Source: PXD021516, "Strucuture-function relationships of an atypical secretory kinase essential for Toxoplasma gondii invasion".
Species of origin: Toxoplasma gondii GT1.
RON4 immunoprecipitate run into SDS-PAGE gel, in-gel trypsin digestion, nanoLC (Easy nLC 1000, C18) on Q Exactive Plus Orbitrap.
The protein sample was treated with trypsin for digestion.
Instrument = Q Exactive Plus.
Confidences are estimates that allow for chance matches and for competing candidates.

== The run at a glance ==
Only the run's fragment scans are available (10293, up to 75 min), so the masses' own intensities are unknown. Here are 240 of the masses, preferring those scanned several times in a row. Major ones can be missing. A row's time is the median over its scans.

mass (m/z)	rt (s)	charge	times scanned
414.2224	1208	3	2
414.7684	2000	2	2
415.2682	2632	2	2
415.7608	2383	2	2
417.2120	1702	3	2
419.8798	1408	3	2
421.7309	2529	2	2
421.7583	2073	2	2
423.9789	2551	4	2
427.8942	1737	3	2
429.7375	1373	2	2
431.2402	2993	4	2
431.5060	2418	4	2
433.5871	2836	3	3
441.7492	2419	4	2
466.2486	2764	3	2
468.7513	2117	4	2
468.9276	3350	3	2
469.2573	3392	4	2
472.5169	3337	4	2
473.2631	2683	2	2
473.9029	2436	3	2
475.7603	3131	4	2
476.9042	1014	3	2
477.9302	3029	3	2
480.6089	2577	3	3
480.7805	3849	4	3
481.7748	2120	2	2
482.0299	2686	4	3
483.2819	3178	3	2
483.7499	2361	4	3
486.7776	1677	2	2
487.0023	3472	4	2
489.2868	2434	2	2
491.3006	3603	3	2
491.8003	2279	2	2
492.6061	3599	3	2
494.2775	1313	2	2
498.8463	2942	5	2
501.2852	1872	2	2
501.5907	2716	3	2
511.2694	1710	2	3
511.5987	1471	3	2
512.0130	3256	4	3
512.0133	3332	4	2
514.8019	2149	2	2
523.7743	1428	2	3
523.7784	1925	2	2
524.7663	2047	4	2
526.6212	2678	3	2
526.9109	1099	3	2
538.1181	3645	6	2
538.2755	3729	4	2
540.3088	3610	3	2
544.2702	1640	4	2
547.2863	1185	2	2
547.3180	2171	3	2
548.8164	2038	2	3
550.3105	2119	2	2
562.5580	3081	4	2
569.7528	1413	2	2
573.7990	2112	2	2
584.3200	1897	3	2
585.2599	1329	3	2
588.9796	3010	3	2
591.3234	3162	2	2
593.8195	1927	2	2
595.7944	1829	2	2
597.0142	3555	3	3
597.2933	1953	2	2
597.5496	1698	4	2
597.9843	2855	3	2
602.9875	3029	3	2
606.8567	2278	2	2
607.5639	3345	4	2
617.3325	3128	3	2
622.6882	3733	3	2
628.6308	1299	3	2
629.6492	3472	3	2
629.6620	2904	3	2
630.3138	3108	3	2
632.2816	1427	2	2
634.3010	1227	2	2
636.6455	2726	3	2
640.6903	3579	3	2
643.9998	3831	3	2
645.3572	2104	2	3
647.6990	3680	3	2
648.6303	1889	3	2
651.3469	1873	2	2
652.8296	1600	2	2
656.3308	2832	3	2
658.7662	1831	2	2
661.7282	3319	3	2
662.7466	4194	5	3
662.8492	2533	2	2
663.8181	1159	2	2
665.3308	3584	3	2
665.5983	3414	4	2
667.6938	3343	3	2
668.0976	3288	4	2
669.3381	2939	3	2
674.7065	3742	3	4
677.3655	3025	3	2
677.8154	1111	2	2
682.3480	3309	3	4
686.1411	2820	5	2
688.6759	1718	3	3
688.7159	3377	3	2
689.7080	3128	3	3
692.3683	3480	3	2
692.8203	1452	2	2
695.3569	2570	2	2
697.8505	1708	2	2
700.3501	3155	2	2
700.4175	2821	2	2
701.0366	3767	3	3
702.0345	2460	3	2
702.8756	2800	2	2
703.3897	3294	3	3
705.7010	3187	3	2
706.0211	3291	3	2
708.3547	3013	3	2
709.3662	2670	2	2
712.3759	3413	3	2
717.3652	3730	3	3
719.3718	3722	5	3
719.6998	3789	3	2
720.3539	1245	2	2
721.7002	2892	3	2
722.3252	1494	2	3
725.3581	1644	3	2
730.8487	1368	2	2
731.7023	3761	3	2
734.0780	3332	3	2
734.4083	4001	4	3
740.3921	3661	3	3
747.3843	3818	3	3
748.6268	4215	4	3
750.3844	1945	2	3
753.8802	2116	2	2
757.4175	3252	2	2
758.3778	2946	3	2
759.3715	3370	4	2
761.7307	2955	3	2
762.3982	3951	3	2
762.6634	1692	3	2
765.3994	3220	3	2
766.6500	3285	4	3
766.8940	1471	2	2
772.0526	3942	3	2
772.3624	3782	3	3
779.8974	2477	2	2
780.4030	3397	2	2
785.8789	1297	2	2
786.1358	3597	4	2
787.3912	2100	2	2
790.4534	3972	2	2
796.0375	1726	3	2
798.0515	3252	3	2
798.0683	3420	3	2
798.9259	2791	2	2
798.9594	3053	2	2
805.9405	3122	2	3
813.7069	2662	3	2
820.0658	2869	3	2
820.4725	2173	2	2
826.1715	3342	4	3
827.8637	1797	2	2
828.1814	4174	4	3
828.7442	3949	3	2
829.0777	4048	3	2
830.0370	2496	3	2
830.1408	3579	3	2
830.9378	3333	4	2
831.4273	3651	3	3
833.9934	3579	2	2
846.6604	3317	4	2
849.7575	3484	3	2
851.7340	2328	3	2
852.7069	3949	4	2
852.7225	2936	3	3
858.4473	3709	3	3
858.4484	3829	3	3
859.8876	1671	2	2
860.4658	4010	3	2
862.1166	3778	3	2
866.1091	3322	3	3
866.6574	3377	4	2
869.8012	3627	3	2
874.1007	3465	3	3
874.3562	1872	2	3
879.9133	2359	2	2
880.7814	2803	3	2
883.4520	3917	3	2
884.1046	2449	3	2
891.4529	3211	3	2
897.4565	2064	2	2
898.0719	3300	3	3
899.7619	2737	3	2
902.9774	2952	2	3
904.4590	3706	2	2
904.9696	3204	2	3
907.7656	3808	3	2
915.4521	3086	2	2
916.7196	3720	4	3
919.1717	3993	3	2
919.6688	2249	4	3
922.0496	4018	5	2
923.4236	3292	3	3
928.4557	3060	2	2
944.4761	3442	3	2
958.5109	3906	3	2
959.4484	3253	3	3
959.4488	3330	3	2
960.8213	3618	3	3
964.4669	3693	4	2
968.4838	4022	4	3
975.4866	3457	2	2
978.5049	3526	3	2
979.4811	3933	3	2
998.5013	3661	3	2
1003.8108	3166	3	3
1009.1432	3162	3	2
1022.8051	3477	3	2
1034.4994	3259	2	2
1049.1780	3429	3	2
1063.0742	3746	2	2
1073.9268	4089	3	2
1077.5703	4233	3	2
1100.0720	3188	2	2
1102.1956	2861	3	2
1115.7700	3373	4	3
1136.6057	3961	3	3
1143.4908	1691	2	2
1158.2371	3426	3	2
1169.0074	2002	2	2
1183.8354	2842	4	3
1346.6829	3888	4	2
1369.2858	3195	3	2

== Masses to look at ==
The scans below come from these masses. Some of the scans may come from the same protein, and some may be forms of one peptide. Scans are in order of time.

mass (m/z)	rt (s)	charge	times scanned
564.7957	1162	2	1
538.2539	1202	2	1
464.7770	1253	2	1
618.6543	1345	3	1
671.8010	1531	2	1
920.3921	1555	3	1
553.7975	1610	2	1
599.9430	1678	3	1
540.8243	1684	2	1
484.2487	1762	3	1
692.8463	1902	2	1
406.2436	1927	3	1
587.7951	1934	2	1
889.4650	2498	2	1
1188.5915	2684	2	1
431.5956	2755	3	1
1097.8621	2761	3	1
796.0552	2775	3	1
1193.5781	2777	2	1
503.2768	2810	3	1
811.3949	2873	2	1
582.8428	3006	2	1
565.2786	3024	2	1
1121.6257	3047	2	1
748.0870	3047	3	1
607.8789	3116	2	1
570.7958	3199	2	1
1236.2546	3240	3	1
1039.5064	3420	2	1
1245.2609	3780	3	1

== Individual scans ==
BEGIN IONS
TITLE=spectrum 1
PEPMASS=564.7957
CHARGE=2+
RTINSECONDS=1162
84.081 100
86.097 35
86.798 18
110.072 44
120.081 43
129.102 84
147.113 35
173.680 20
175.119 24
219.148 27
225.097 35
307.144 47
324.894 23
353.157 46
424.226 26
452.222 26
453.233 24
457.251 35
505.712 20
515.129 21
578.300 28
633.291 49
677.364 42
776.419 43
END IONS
Peptide candidates:
* AGSHVVLSAC(cam)K	almost certain
Marked peaks:
* 147.11 = y1
* 307.14 = y2
* 578.30 = y5
* 677.36 = y6
* 457.25 = y8++
* 353.16 = b4
* 452.22 = b5
* 129.10 = y1-H2O
* 225.10 = int. SH
* 84.08 = imm. K-NH3
* 86.10 = imm. L/I
* 110.07 = imm. H

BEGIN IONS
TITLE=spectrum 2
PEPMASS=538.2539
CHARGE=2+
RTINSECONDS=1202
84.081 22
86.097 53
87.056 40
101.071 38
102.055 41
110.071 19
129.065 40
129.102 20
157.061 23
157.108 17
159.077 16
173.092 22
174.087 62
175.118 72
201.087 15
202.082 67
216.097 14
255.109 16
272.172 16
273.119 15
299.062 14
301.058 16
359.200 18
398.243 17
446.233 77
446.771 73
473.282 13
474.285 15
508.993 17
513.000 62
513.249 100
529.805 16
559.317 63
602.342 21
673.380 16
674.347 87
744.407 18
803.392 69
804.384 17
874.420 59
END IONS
Peptide candidates:
* NSAEDLSSPR	almost certain
Marked peaks:
* 175.12 = y1
* 272.17 = y2
* 359.20 = y3
* 446.23 = y4
* 559.32 = y5
* 674.35 = y6
* 803.39 = y7
* 874.42 = y8
* 202.08 = b2
* 273.12 = b3
* 157.11 = y1-H2O
* 255.11 = b3-H2O
* 87.06 = a1
* 174.09 = a2
* 159.08 = int. SA
* 173.09 = int. AE-CO
* 201.09 = int. AE
* 86.10 = imm. L/I
* 102.06 = imm. E

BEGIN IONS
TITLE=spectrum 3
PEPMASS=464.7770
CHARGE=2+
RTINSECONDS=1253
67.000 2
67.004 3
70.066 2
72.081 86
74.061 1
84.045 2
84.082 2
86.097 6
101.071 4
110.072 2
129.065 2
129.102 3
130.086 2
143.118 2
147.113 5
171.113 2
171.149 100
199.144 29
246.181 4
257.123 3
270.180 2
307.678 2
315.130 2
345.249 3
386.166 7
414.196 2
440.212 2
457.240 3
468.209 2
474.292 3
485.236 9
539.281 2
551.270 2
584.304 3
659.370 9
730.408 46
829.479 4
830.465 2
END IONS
Peptide candidates:
* VVAGQEVVK	almost certain
Marked peaks:
* 147.11 = y1
* 246.18 = y2
* 345.25 = y3
* 474.29 = y4
* 659.37 = y6
* 730.41 = y7
* 829.48 = y8
* 199.14 = b2
* 270.18 = b3
* 584.30 = b6
* 129.10 = y1-H2O
* 130.09 = y1-NH3
* 171.15 = a2
* 129.07 = int. AG
* 143.12 = int. VA-CO
* 171.11 = int. VA
* 257.12 = int. AGQ
* 315.13 = int. GQE
* 386.17 = int. AGQE
* 414.20 = int. GQEV
* 72.08 = imm. V
* 84.05 = imm. E-H2O
* 84.08 = imm. K-NH3
* 101.07 = imm. Q

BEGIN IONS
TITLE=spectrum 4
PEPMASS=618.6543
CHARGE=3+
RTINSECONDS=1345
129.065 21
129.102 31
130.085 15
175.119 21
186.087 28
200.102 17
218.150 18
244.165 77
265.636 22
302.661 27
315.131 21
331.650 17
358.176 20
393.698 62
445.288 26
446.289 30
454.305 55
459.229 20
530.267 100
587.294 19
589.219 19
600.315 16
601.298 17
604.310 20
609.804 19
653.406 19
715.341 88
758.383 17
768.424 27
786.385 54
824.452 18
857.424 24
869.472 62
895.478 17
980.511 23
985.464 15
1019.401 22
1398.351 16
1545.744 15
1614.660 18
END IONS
Peptide candidates:
* RGSSAAGQAAQTDAQPLPK	almost certain
Marked peaks:
* 244.17 = y2
* 454.31 = y4
* 653.41 = y6
* 768.42 = y7
* 869.47 = y8
* 459.23 = b5
* 530.27 = b6
* 265.64 = b6++
* 587.29 = b7
* 715.34 = b8
* 358.18 = b8++
* 786.39 = b9
* 393.70 = b9++
* 857.42 = b10
* 985.46 = b11
* 129.10 = y1-H2O
* 130.09 = y1-NH3
* 980.51 = y9-NH3
* 186.09 = b4-NH3++
* 129.07 = int. AG
* 200.10 = int. QA
* 315.13 = int. DAQ

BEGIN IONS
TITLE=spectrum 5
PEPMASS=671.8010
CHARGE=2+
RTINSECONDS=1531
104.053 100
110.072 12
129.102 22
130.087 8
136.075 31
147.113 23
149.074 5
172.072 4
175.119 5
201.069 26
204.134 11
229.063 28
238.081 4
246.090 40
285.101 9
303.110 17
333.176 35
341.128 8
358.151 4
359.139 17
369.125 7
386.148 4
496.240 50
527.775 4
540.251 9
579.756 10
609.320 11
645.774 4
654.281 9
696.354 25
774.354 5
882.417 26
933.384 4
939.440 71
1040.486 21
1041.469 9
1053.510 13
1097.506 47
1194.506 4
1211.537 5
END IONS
Peptide candidates:
* MNGTGGESIYGEK	almost certain
Marked peaks:
* 147.11 = y1
* 333.18 = y3
* 496.24 = y4
* 609.32 = y5
* 696.35 = y6
* 882.42 = y8
* 939.44 = y9
* 1040.49 = y10
* 1097.51 = y11
* 1211.54 = y12
* 246.09 = b2
* 303.11 = b3
* 129.10 = y1-H2O
* 130.09 = y1-NH3
* 540.25 = y11-H2O++
* 229.06 = b2-NH3
* 285.10 = b3-H2O
* 386.15 = b4-H2O
* 172.07 = int. NG
* 104.05 = imm. M
* 136.08 = imm. Y

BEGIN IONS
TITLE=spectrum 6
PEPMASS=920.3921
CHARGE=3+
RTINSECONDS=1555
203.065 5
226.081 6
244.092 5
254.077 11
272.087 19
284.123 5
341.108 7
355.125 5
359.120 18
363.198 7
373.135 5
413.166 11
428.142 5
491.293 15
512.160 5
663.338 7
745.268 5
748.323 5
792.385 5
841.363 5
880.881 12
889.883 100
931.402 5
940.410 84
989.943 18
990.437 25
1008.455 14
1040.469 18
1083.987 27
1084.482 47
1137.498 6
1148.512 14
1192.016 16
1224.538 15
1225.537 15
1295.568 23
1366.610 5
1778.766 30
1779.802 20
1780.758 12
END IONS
Peptide candidates:
* DSSSSESTVTPADEAASESEEGDKTSR	almost certain
Marked peaks:
* 363.20 = y3
* 491.29 = y4
* 663.34 = y6
* 792.39 = y7
* 1008.46 = y9
* 1137.50 = y10
* 1224.54 = y11
* 1295.57 = y12
* 1366.61 = y13
* 748.32 = y14++
* 841.36 = y16++
* 1778.77 = y17
* 889.88 = y17++
* 940.41 = y18++
* 989.94 = y19++
* 1040.47 = y20++
* 1083.99 = y21++
* 1148.51 = y22++
* 1192.02 = y23++
* 203.07 = b2
* 990.44 = y9-H2O
* 880.88 = y17-H2O++
* 931.40 = y18-H2O++
* 272.09 = b3-H2O
* 359.12 = b4-H2O
* 284.12 = int. PAD
* 413.17 = int. PADE
* 1084.48 = y21++ iso1
* 1225.54 = y11 iso1

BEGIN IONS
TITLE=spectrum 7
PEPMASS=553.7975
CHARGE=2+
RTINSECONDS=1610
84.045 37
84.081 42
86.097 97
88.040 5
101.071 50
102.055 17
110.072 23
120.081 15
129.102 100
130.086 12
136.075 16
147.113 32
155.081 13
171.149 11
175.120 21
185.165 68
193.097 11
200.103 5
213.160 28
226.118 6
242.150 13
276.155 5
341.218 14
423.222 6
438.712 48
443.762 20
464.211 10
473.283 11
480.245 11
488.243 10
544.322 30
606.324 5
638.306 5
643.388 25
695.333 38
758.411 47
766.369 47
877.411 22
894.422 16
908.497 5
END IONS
Peptide candidates:
* VLQAGGTGFEK	almost certain
Marked peaks:
* 147.11 = y1
* 276.16 = y2
* 423.22 = y3
* 480.25 = y4
* 638.31 = y6
* 695.33 = y7
* 766.37 = y8
* 894.42 = y9
* 213.16 = b2
* 341.22 = b3
* 129.10 = y1-H2O
* 130.09 = y1-NH3
* 877.41 = y9-NH3
* 438.71 = y9-H2O++
* 185.17 = a2
* 200.10 = int. QA
* 242.15 = int. LQ
* 84.05 = imm. E-H2O
* 84.08 = imm. K-NH3
* 86.10 = imm. L/I
* 101.07 = imm. Q
* 102.06 = imm. E
* 120.08 = imm. F

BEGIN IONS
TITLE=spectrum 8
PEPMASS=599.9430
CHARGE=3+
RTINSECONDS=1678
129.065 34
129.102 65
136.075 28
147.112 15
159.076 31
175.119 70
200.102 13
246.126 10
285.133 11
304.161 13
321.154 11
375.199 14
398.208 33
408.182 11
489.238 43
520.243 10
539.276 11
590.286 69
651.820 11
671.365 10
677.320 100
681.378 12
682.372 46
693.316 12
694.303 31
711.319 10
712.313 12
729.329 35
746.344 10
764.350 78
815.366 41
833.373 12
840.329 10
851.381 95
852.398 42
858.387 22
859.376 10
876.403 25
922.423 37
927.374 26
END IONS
Peptide candidates:
* QNHFTTFASSSTNAER	almost certain
Marked peaks:
* 175.12 = y1
* 304.16 = y2
* 375.20 = y3
* 489.24 = y4
* 590.29 = y5
* 677.32 = y6
* 764.35 = y7
* 851.38 = y8
* 922.42 = y9
* 729.33 = b6
* 876.40 = b7
* 712.31 = b13++
* 746.34 = y7-H2O
* 833.37 = y8-H2O
* 711.32 = b6-H2O
* 858.39 = b7-H2O
* 859.38 = b7-NH3
* 159.08 = int. AS
* 285.13 = int. HF

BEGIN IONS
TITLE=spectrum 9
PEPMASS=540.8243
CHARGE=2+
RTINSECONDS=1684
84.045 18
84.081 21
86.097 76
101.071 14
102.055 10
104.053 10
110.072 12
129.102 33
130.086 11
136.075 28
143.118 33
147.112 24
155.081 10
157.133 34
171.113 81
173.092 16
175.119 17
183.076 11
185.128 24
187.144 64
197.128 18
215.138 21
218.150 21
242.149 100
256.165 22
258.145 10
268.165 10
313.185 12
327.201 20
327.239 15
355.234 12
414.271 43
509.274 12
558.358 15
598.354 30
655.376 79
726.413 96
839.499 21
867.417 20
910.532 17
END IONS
Peptide candidates:
* VAALAGPSPVAK	almost certain
Marked peaks:
* 147.11 = y1
* 218.15 = y2
* 414.27 = y4
* 598.35 = y6
* 655.38 = y7
* 726.41 = y8
* 839.50 = y9
* 910.53 = y10
* 171.11 = b2
* 242.15 = b3
* 355.23 = b4
* 129.10 = y1-H2O
* 130.09 = y1-NH3
* 143.12 = a2
* 327.24 = a4
* 155.08 = int. GP
* 157.13 = int. AL-CO
* 185.13 = int. AL
* 197.13 = int. PV
* 256.17 = int. AAL
* 268.17 = int. PVA
* 313.19 = int. ALAG
* 327.20 = int. AALA
* 84.08 = imm. K-NH3
* 86.10 = imm. L/I

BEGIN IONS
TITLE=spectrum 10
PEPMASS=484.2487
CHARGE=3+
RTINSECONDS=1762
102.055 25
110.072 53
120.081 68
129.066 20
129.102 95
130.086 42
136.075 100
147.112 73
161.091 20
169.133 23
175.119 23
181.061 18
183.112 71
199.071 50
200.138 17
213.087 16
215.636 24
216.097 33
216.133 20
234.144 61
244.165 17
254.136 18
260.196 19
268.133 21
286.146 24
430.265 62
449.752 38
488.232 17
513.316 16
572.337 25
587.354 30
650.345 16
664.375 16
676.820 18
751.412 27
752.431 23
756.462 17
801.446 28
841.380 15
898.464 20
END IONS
Peptide candidates:
* QVSTHFTGYPVSK	almost certain
Marked peaks:
* 147.11 = y1
* 234.14 = y2
* 430.27 = y4
* 215.64 = y4++
* 650.35 = y6
* 898.46 = y8
* 129.10 = y1-H2O
* 130.09 = y1-NH3
* 216.13 = y2-H2O
* 268.13 = b5-H2O++
* 841.38 = b8-NH3
* 200.14 = a2
* 110.07 = imm. H
* 120.08 = imm. F
* 136.08 = imm. Y

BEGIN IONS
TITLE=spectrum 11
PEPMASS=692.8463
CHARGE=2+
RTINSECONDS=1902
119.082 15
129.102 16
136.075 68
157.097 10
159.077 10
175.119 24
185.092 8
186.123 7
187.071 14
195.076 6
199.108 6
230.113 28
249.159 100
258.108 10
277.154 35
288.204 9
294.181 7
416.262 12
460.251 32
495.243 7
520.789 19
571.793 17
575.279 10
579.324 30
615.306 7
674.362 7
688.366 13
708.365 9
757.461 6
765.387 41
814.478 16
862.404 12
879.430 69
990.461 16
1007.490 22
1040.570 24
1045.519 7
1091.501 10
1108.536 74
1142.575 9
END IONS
Peptide candidates:
* YITQNGEYQLR	almost certain
Marked peaks:
* 175.12 = y1
* 288.20 = y2
* 416.26 = y3
* 579.32 = y4
* 708.37 = y5
* 765.39 = y6
* 879.43 = y7
* 1007.49 = y8
* 1108.54 = y9
* 277.15 = b2
* 862.40 = y7-NH3
* 990.46 = y8-NH3
* 495.24 = y8-H2O++
* 1091.50 = y9-NH3
* 249.16 = a2
* 159.08 = int. GE-CO
* 187.07 = int. GE
* 230.11 = int. TQ
* 136.08 = imm. Y

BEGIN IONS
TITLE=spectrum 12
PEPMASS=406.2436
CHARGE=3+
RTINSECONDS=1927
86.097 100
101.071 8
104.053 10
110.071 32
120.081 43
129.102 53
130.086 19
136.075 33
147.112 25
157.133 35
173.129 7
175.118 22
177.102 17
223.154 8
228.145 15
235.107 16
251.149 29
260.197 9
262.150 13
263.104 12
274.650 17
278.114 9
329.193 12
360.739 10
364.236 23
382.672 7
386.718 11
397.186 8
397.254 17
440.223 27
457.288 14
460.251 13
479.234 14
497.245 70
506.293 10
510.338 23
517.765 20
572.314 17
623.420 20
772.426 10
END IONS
Peptide candidates:
* RAPDGPLLHIK	almost certain
Marked peaks:
* 147.11 = y1
* 260.20 = y2
* 397.25 = y3
* 510.34 = y4
* 623.42 = y5
* 360.74 = y6++
* 228.15 = b2
* 440.22 = b4
* 497.25 = b5
* 129.10 = y1-H2O
* 130.09 = y1-NH3
* 479.23 = b5-H2O
* 223.15 = int. LH-CO
* 251.15 = int. LH
* 364.24 = int. LLH
* 86.10 = imm. L/I
* 110.07 = imm. H

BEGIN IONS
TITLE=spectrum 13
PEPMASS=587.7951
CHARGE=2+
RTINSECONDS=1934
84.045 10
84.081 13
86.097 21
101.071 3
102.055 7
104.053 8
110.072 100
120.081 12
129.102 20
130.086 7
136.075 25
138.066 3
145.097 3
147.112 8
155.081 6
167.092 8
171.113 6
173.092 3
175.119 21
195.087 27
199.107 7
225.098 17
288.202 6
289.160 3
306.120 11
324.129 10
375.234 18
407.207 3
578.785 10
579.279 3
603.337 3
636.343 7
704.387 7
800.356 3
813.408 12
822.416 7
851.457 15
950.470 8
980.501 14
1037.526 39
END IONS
Peptide candidates:
* HGEFTLDTVR	almost certain
Marked peaks:
* 175.12 = y1
* 375.23 = y3
* 603.34 = y5
* 704.39 = y6
* 851.46 = y7
* 980.50 = y8
* 1037.53 = y9
* 195.09 = b2
* 324.13 = b3
* 800.36 = b7
* 306.12 = b3-H2O
* 167.09 = a2
* 578.79 = prec-H2O++
* 579.28 = prec-NH3++
* 84.05 = imm. E-H2O
* 86.10 = imm. L/I
* 102.06 = imm. E
* 110.07 = imm. H
* 120.08 = imm. F

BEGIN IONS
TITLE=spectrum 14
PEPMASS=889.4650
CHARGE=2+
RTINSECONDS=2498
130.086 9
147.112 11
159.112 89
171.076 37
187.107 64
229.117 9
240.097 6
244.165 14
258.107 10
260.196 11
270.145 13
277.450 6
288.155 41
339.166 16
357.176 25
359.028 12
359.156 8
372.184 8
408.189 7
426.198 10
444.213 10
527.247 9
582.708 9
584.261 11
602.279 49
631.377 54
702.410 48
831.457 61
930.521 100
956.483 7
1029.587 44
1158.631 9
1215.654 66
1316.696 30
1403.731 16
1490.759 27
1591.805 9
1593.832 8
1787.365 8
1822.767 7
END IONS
Peptide candidates:
* SVTSSTGEVVEAGSNILK	almost certain
Marked peaks:
* 147.11 = y1
* 260.20 = y2
* 631.38 = y6
* 702.41 = y7
* 831.46 = y8
* 930.52 = y9
* 1029.59 = y10
* 1158.63 = y11
* 1215.65 = y12
* 1316.70 = y13
* 1403.73 = y14
* 1490.76 = y15
* 1591.81 = y16
* 187.11 = b2
* 288.16 = b3
* 130.09 = y1-NH3
* 270.15 = b3-H2O
* 357.18 = b4-H2O
* 602.28 = b7-H2O
* 159.11 = a2
* 229.12 = int. EV
* 240.10 = int. EAG-H2O
* 258.11 = int. EAG
* 372.18 = int. GSNI

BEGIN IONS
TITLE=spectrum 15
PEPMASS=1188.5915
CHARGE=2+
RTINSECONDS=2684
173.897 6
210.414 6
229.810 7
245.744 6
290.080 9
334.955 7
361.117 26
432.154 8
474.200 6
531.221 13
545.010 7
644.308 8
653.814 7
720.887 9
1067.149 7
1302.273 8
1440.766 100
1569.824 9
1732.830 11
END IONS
Peptide candidates:
* AVC(cam)EAIYEPPQENTLTSLNVK	about even
Marked peaks:
* 1440.77 = y13
* 720.89 = y13++
* 1569.82 = y14
* 531.22 = b5
* 644.31 = b6
* 290.08 = int. C(cam)E
* 361.12 = int. C(cam)EA
* 474.20 = int. C(cam)EAI

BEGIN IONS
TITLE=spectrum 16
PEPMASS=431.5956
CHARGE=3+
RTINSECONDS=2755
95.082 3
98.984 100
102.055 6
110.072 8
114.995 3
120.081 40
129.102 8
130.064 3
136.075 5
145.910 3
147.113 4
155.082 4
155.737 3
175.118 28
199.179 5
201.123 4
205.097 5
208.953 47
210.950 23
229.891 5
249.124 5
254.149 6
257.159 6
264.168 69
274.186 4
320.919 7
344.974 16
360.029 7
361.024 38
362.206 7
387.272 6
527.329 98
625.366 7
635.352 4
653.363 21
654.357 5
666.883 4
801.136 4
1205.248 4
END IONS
Peptide candidates:
* KYTFLLPGVVR	highly likely
Marked peaks:
* 175.12 = y1
* 274.19 = y2
* 527.33 = y5
* 264.17 = y5++
* 653.36 = b5
* 257.16 = y2-NH3
* 635.35 = b5-H2O
* 625.37 = a5
* 155.08 = int. PG
* 249.12 = int. TF
* 254.15 = int. PGV
* 362.21 = int. TFL
* 120.08 = imm. F
* 136.08 = imm. Y

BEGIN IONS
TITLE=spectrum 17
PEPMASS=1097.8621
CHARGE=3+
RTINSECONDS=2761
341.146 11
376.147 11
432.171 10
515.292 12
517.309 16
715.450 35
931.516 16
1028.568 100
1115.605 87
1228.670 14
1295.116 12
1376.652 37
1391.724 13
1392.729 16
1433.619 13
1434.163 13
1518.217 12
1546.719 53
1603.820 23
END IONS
Peptide candidates:
* TVGPADYDEERPEQTPDYLSPTDVVTLQR	highly likely
Marked peaks:
* 517.31 = y4
* 715.45 = y6
* 931.52 = y8
* 1028.57 = y9
* 1115.61 = y10
* 1228.67 = y11
* 1603.82 = y14
* 341.15 = int. GPAD
* 376.15 = int. PDY

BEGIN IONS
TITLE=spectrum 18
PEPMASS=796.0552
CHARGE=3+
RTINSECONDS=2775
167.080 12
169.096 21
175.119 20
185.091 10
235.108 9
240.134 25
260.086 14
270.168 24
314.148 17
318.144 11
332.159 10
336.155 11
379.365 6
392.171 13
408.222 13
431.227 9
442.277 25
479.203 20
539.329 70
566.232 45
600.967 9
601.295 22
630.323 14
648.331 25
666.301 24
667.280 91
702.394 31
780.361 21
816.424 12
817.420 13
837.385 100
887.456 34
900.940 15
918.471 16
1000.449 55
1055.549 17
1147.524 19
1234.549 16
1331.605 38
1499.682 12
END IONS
Peptide candidates:
* YATLQAPAAPAPSFYGITSSGC(cam)R	almost certain
Marked peaks:
* 175.12 = y1
* 392.17 = y3
* 479.20 = y4
* 566.23 = y5
* 667.28 = y6
* 780.36 = y7
* 837.39 = y8
* 1000.45 = y9
* 1147.52 = y10
* 1234.55 = y11
* 1331.61 = y12
* 666.30 = y12++
* 1499.68 = y14
* 235.11 = b2
* 336.16 = b3
* 648.33 = b6
* 816.42 = b8
* 887.46 = b9
* 1055.55 = b11
* 318.14 = b3-H2O
* 431.23 = b4-H2O
* 630.32 = b6-H2O
* 167.08 = int. PS-H2O
* 169.10 = int. AP
* 185.09 = int. PS
* 240.13 = int. APA
* 314.15 = int. PSF-H2O
* 332.16 = int. PSF
* 408.22 = int. PAAPA

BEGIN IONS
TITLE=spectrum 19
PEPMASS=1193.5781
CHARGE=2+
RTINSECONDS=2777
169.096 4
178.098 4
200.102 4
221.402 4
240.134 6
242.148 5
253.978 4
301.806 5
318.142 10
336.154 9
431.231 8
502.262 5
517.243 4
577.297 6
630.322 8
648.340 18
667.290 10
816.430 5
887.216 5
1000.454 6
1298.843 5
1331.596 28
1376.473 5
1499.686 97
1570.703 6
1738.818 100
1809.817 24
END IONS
Same neutral mass as scan 18, at another charge and at about the same time. Shared peaks include that scan's b3, b6, b8, y6, y9, y12 and y14.
Peptide candidates:
* YATLQAPAAPAPSFYGITSSGC(cam)R	highly likely
Marked peaks:
* 667.29 = y6
* 1000.45 = y9
* 1331.60 = y12
* 1499.69 = y14
* 1570.70 = y15
* 1738.82 = y17
* 336.15 = b3
* 577.30 = b5
* 648.34 = b6
* 816.43 = b8
* 318.14 = b3-H2O
* 431.23 = b4-H2O
* 630.32 = b6-H2O
* 169.10 = int. AP
* 200.10 = int. QA
* 240.13 = int. APA
* 242.15 = int. LQ

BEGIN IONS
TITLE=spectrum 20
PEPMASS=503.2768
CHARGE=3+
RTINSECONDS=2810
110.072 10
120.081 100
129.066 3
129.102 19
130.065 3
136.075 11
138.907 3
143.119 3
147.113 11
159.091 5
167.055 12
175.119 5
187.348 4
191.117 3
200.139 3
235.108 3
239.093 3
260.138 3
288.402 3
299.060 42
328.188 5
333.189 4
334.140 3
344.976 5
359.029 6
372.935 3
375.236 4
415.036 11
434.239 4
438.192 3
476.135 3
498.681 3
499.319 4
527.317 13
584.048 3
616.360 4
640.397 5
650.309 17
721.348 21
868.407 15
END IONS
Peptide candidates:
* AKDVLLFASETWK	almost certain
Marked peaks:
* 147.11 = y1
* 333.19 = y2
* 434.24 = y3
* 650.31 = y5
* 721.35 = y6
* 868.41 = y7
* 200.14 = b2
* 527.32 = b5
* 640.40 = b6
* 129.10 = y1-H2O
* 499.32 = a5
* 120.08 = imm. F
* 159.09 = imm. W

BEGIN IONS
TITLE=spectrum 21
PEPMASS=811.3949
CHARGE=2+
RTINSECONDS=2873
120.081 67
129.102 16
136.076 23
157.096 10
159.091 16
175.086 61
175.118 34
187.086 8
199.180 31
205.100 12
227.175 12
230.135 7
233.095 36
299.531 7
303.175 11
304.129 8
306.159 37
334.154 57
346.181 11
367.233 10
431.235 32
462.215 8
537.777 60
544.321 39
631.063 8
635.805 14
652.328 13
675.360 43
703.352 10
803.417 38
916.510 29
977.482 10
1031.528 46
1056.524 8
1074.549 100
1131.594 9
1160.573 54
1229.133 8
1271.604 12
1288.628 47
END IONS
Peptide candidates:
* FWQEDLQMLQQR	almost certain
Marked peaks:
* 175.12 = y1
* 303.18 = y2
* 431.24 = y3
* 544.32 = y4
* 675.36 = y5
* 803.42 = y6
* 916.51 = y7
* 1031.53 = y8
* 1160.57 = y9
* 1288.63 = y10
* 334.15 = b2
* 462.22 = b3
* 1271.60 = y10-NH3
* 635.81 = y10-H2O++
* 306.16 = a2
* 120.08 = imm. F
* 159.09 = imm. W

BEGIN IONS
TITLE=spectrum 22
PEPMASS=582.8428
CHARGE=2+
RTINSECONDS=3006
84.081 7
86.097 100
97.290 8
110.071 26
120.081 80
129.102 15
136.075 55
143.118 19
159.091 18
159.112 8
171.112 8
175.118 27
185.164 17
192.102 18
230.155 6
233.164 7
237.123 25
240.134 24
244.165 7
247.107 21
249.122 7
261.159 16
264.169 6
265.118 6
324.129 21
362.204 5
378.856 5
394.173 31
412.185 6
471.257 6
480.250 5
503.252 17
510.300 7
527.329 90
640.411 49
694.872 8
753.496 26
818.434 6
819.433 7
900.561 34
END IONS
Relative to scan 16, this peptide measures about 128.09 Da lighter. The peaks in common include scan 16's y1, y5 and y5++.
Peptide candidates:
* YTFLLPGVVR	almost certain
Marked peaks:
* 175.12 = y1
* 527.33 = y5
* 264.17 = y5++
* 640.41 = y6
* 753.50 = y7
* 900.56 = y8
* 265.12 = b2
* 412.19 = b3
* 510.30 = y5-NH3
* 247.11 = b2-H2O
* 394.17 = b3-H2O
* 237.12 = a2
* 233.16 = int. FL-CO
* 249.12 = int. TF
* 261.16 = int. FL
* 362.20 = int. TFL
* 86.10 = imm. L/I
* 120.08 = imm. F
* 136.08 = imm. Y

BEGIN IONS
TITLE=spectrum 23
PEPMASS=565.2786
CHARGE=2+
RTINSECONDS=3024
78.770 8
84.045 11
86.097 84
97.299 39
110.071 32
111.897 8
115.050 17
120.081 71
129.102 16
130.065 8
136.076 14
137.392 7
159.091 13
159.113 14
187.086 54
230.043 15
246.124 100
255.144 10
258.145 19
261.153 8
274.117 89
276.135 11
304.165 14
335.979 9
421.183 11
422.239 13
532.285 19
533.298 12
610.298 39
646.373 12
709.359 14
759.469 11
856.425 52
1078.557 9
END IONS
Peptide candidates:
* SWFVGMFQK	almost certain
Marked peaks:
* 422.24 = y3
* 610.30 = y5
* 709.36 = y6
* 856.43 = y7
* 274.12 = b2
* 421.18 = b3
* 129.10 = y1-H2O
* 258.15 = y2-NH3
* 246.12 = a2
* 276.14 = int. FQ
* 304.17 = int. FVG
* 84.05 = imm. Q-NH3
* 120.08 = imm. F
* 159.09 = imm. W

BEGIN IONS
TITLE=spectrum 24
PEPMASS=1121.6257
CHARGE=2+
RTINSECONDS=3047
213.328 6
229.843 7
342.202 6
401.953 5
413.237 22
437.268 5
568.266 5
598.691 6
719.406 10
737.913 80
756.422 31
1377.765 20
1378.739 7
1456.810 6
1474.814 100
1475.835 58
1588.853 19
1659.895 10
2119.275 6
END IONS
Peptide candidates:
* LVEAVAANPPGPGTVIPLEELR	highly likely
Marked peaks:
* 756.42 = y6
* 1377.77 = y13
* 1474.81 = y14
* 737.91 = y14++
* 1588.85 = y15
* 1659.90 = y16
* 342.20 = b3
* 413.24 = b4
* 1456.81 = y14-H2O

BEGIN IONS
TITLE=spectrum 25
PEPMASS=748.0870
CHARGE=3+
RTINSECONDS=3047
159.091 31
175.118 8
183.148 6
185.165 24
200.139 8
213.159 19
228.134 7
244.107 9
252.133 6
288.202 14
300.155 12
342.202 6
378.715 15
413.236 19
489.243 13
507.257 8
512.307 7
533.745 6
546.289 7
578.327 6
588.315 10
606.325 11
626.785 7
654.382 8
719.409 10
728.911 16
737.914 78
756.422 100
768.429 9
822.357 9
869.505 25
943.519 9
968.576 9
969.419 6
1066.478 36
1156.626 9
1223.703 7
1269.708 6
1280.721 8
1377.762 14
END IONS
The same neutral mass as scan 24, in a different charge state and at about the same time. Recurring here: scan 24's b3, b4, y6, y13 and y14++.
Peptide candidates:
* LVEAVAANPPGPGTVIPLEELR	almost certain
Marked peaks:
* 175.12 = y1
* 288.20 = y2
* 546.29 = y4
* 756.42 = y6
* 378.72 = y6++
* 869.51 = y7
* 968.58 = y8
* 1223.70 = y11
* 1280.72 = y12
* 1377.76 = y13
* 737.91 = y14++
* 213.16 = b2
* 342.20 = b3
* 413.24 = b4
* 512.31 = b5
* 654.38 = b7
* 768.43 = b8
* 728.91 = y14-H2O++
* 185.17 = a2
* 252.13 = int. PPG
* 300.16 = int. VEA
* 507.26 = int. PPGPGT

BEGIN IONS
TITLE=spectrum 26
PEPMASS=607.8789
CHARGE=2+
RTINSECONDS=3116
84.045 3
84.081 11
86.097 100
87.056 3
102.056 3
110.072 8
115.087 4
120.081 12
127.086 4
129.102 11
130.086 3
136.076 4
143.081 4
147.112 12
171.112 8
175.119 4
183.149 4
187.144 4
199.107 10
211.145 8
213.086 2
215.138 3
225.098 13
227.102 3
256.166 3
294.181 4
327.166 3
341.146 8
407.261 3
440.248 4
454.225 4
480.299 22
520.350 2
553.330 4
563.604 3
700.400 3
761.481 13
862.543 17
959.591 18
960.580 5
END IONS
Peptide candidates:
* AALPTGALLFIK	almost certain
Marked peaks:
* 147.11 = y1
* 407.26 = y3
* 520.35 = y4
* 761.48 = y7
* 862.54 = y8
* 959.59 = y9
* 480.30 = y9++
* 143.08 = b2
* 256.17 = b3
* 129.10 = y1-H2O
* 130.09 = y1-NH3
* 115.09 = a2
* 171.11 = int. PT-CO
* 183.15 = int. LP-CO
* 199.11 = int. PT
* 211.15 = int. LP
* 327.17 = int. PTGA
* 440.25 = int. PTGAL
* 553.33 = int. PTGALL
* 84.08 = imm. K-NH3
* 86.10 = imm. L/I
* 120.08 = imm. F

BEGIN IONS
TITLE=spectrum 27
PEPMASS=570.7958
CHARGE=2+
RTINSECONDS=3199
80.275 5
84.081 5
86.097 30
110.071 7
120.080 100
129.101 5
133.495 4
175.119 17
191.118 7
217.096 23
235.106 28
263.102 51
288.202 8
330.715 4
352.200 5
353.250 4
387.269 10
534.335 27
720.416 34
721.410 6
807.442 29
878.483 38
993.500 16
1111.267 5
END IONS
Peptide candidates:
* FDASWFIVR	almost certain
Marked peaks:
* 175.12 = y1
* 387.27 = y3
* 534.34 = y4
* 720.42 = y5
* 807.44 = y6
* 878.48 = y7
* 993.50 = y8
* 263.10 = b2
* 352.20 = y5-NH3++
* 235.11 = a2
* 86.10 = imm. L/I
* 120.08 = imm. F

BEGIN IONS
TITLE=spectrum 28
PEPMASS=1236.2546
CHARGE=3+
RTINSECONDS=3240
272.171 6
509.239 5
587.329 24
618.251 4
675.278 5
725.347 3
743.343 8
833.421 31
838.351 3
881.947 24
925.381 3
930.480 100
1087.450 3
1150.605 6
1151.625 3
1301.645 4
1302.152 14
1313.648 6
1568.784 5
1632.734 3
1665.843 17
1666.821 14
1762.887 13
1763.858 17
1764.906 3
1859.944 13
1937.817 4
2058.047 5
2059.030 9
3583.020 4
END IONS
Peptide candidates:
* QQSQYGYSYPGTTSTPTPPPPASYGYPVFPAFPR	highly likely
Marked peaks:
* 272.17 = y2
* 587.33 = y5
* 1150.61 = y10
* 1313.65 = y11
* 1568.78 = y14
* 1665.84 = y15
* 833.42 = y15++
* 1762.89 = y16
* 881.95 = y16++
* 1859.94 = y17
* 930.48 = y17++
* 2058.05 = y19
* 1301.65 = y25++
* 618.25 = b5-NH3
* 675.28 = b6-NH3
* 925.38 = b8-NH3
* 1087.45 = b9-H2O

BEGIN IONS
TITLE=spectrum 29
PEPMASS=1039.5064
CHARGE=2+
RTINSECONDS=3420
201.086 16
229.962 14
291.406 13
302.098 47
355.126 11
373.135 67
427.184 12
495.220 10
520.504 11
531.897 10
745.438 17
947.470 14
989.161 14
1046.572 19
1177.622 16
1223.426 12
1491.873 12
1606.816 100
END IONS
Peptide candidates:
* DGEAVPNAFMVSDMGVALVR	highly likely
Marked peaks:
* 745.44 = y7
* 1046.57 = y10
* 1177.62 = y11
* 1606.82 = y15
* 302.10 = b3
* 373.14 = b4
* 355.13 = b4-H2O
* 201.09 = int. EA

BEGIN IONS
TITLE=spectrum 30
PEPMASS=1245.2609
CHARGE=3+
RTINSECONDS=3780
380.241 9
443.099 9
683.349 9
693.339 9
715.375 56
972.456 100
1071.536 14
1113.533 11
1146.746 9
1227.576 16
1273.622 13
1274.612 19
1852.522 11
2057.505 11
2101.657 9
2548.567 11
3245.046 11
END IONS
Peptide candidates:
* HSEPFLLSMANAGPNTNGSQFFITTVPC(cam)PWLDGK	about even
Marked peaks:
* 715.38 = y6
* 972.46 = y8
* 1071.54 = y9
* 1273.62 = y11
* 1113.53 = b10
* 1227.58 = b11
* 693.34 = b6-H2O

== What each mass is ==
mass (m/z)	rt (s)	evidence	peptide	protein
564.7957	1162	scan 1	AGSHVVLSAC(cam)K	Rhoptry neck protein RON5 (S7W8Q7)
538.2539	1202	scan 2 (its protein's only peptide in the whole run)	NSAEDLSSPR	Uncharacterized protein (S7UJB0) (rests on one peptide)
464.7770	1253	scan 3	VVAGQEVVK	peptidylprolyl isomerase (A0A125YTE9)
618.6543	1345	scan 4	RGSSAAGQAAQTDAQPLPK	Rhoptry neck protein RON5 (S7W8Q7)
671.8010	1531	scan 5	MNGTGGESIYGEK	peptidylprolyl isomerase (A0A125YTE9)
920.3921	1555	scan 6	DSSSSESTVTPADEAASESEEGDKTSR	GRA4
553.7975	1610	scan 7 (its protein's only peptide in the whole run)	VLQAGGTGFEK	Transmembrane protein (A0A125YQU6) (rests on one peptide)
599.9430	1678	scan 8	QNHFTTFASSSTNAER	Rhoptry neck protein RON5 (S7W8Q7)
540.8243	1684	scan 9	VAALAGPSPVAK	NPL4 family protein (A0A125YWP4)
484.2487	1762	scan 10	QVSTHFTGYPVSK	NPL4 family protein (A0A125YWP4)
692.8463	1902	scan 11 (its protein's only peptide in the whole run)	YITQNGEYQLR	Mu1 adaptin (A0A125YND3) (rests on one peptide)
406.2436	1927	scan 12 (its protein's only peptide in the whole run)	RAPDGPLLHIK	Uncharacterized protein (S7V0B0) (rests on one peptide)
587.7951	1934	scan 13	HGEFTLDTVR	Rhoptry neck protein RON5 (S7W8Q7)
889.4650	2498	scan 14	SVTSSTGEVVEAGSNILK	Rhoptry neck protein RON5 (S7W8Q7)
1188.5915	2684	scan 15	AVC(cam)EAIYEPPQENTLTSLNVK (uncertain)	NPL4 family protein (A0A125YWP4), if the peptide is right
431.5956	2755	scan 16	KYTFLLPGVVR	Rhoptry neck protein RON5 (S7W8Q7)
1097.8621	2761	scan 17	TVGPADYDEERPEQTPDYLSPTDVVTLQR	Rhoptry neck protein RON5 (S7W8Q7)
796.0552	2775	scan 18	YATLQAPAAPAPSFYGITSSGC(cam)R	Rhoptry neck protein RON5 (S7W8Q7)
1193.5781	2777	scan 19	YATLQAPAAPAPSFYGITSSGC(cam)R	Rhoptry neck protein RON5 (S7W8Q7)
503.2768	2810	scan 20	AKDVLLFASETWK	Rhoptry neck protein RON5 (S7W8Q7)
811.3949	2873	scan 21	FWQEDLQMLQQR	NPL4 family protein (A0A125YWP4)
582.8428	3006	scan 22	YTFLLPGVVR	Rhoptry neck protein RON5 (S7W8Q7)
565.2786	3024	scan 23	SWFVGMFQK	Rhoptry neck protein RON5 (S7W8Q7)
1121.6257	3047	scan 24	LVEAVAANPPGPGTVIPLEELR	Rhoptry neck protein RON5 (S7W8Q7)
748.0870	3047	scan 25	LVEAVAANPPGPGTVIPLEELR	Rhoptry neck protein RON5 (S7W8Q7)
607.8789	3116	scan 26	AALPTGALLFIK	NPL4 family protein (A0A125YWP4)
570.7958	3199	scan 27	FDASWFIVR	NPL4 family protein (A0A125YWP4)
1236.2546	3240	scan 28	QQSQYGYSYPGTTSTPTPPPPASYGYPVFPAFPR	GRA4
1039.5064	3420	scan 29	DGEAVPNAFMVSDMGVALVR	NPL4 family protein (A0A125YWP4)
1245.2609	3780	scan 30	HSEPFLLSMANAGPNTNGSQFFITTVPC(cam)PWLDGK (uncertain)	peptidylprolyl isomerase (A0A125YTE9), if the peptide is right

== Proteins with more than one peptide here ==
- Scans 1, 4, 8, 13, 14, 16, 17, 18, 19, 20, 22, 23, 24 and 25: 12 peptides of Rhoptry neck protein RON5 (TGGT1_311470, S7W8Q7). These scans cover residues 174-202, 436-446, 448-469, 667-679, 682-704, 892-901, 1019-1027, 1149-1177, 1299-1317 and 1527-1542 of its 1699 residues.
- Scans 3 and 5: 2 peptides of peptidylprolyl isomerase (TGGT1_205700, A0A125YTE9). These scans cover residues 253-265 and 315-323 of its 348 residues. Scan 30 may belong here too.
- Scans 6 and 28: 2 peptides of Dense granule protein 4 (GRA4, Q27002). These scans cover residues 187-220 and 242-268 of its 345 residues.
- Scans 9, 10, 21, 26, 27 and 29: 6 peptides of NPL4 family protein (TGGT1_271440, A0A125YWP4). These scans cover residues 67-78, 210-221, 311-323, 337-356, 394-402 and 441-452 of its 502 residues. Scan 15 may belong here too.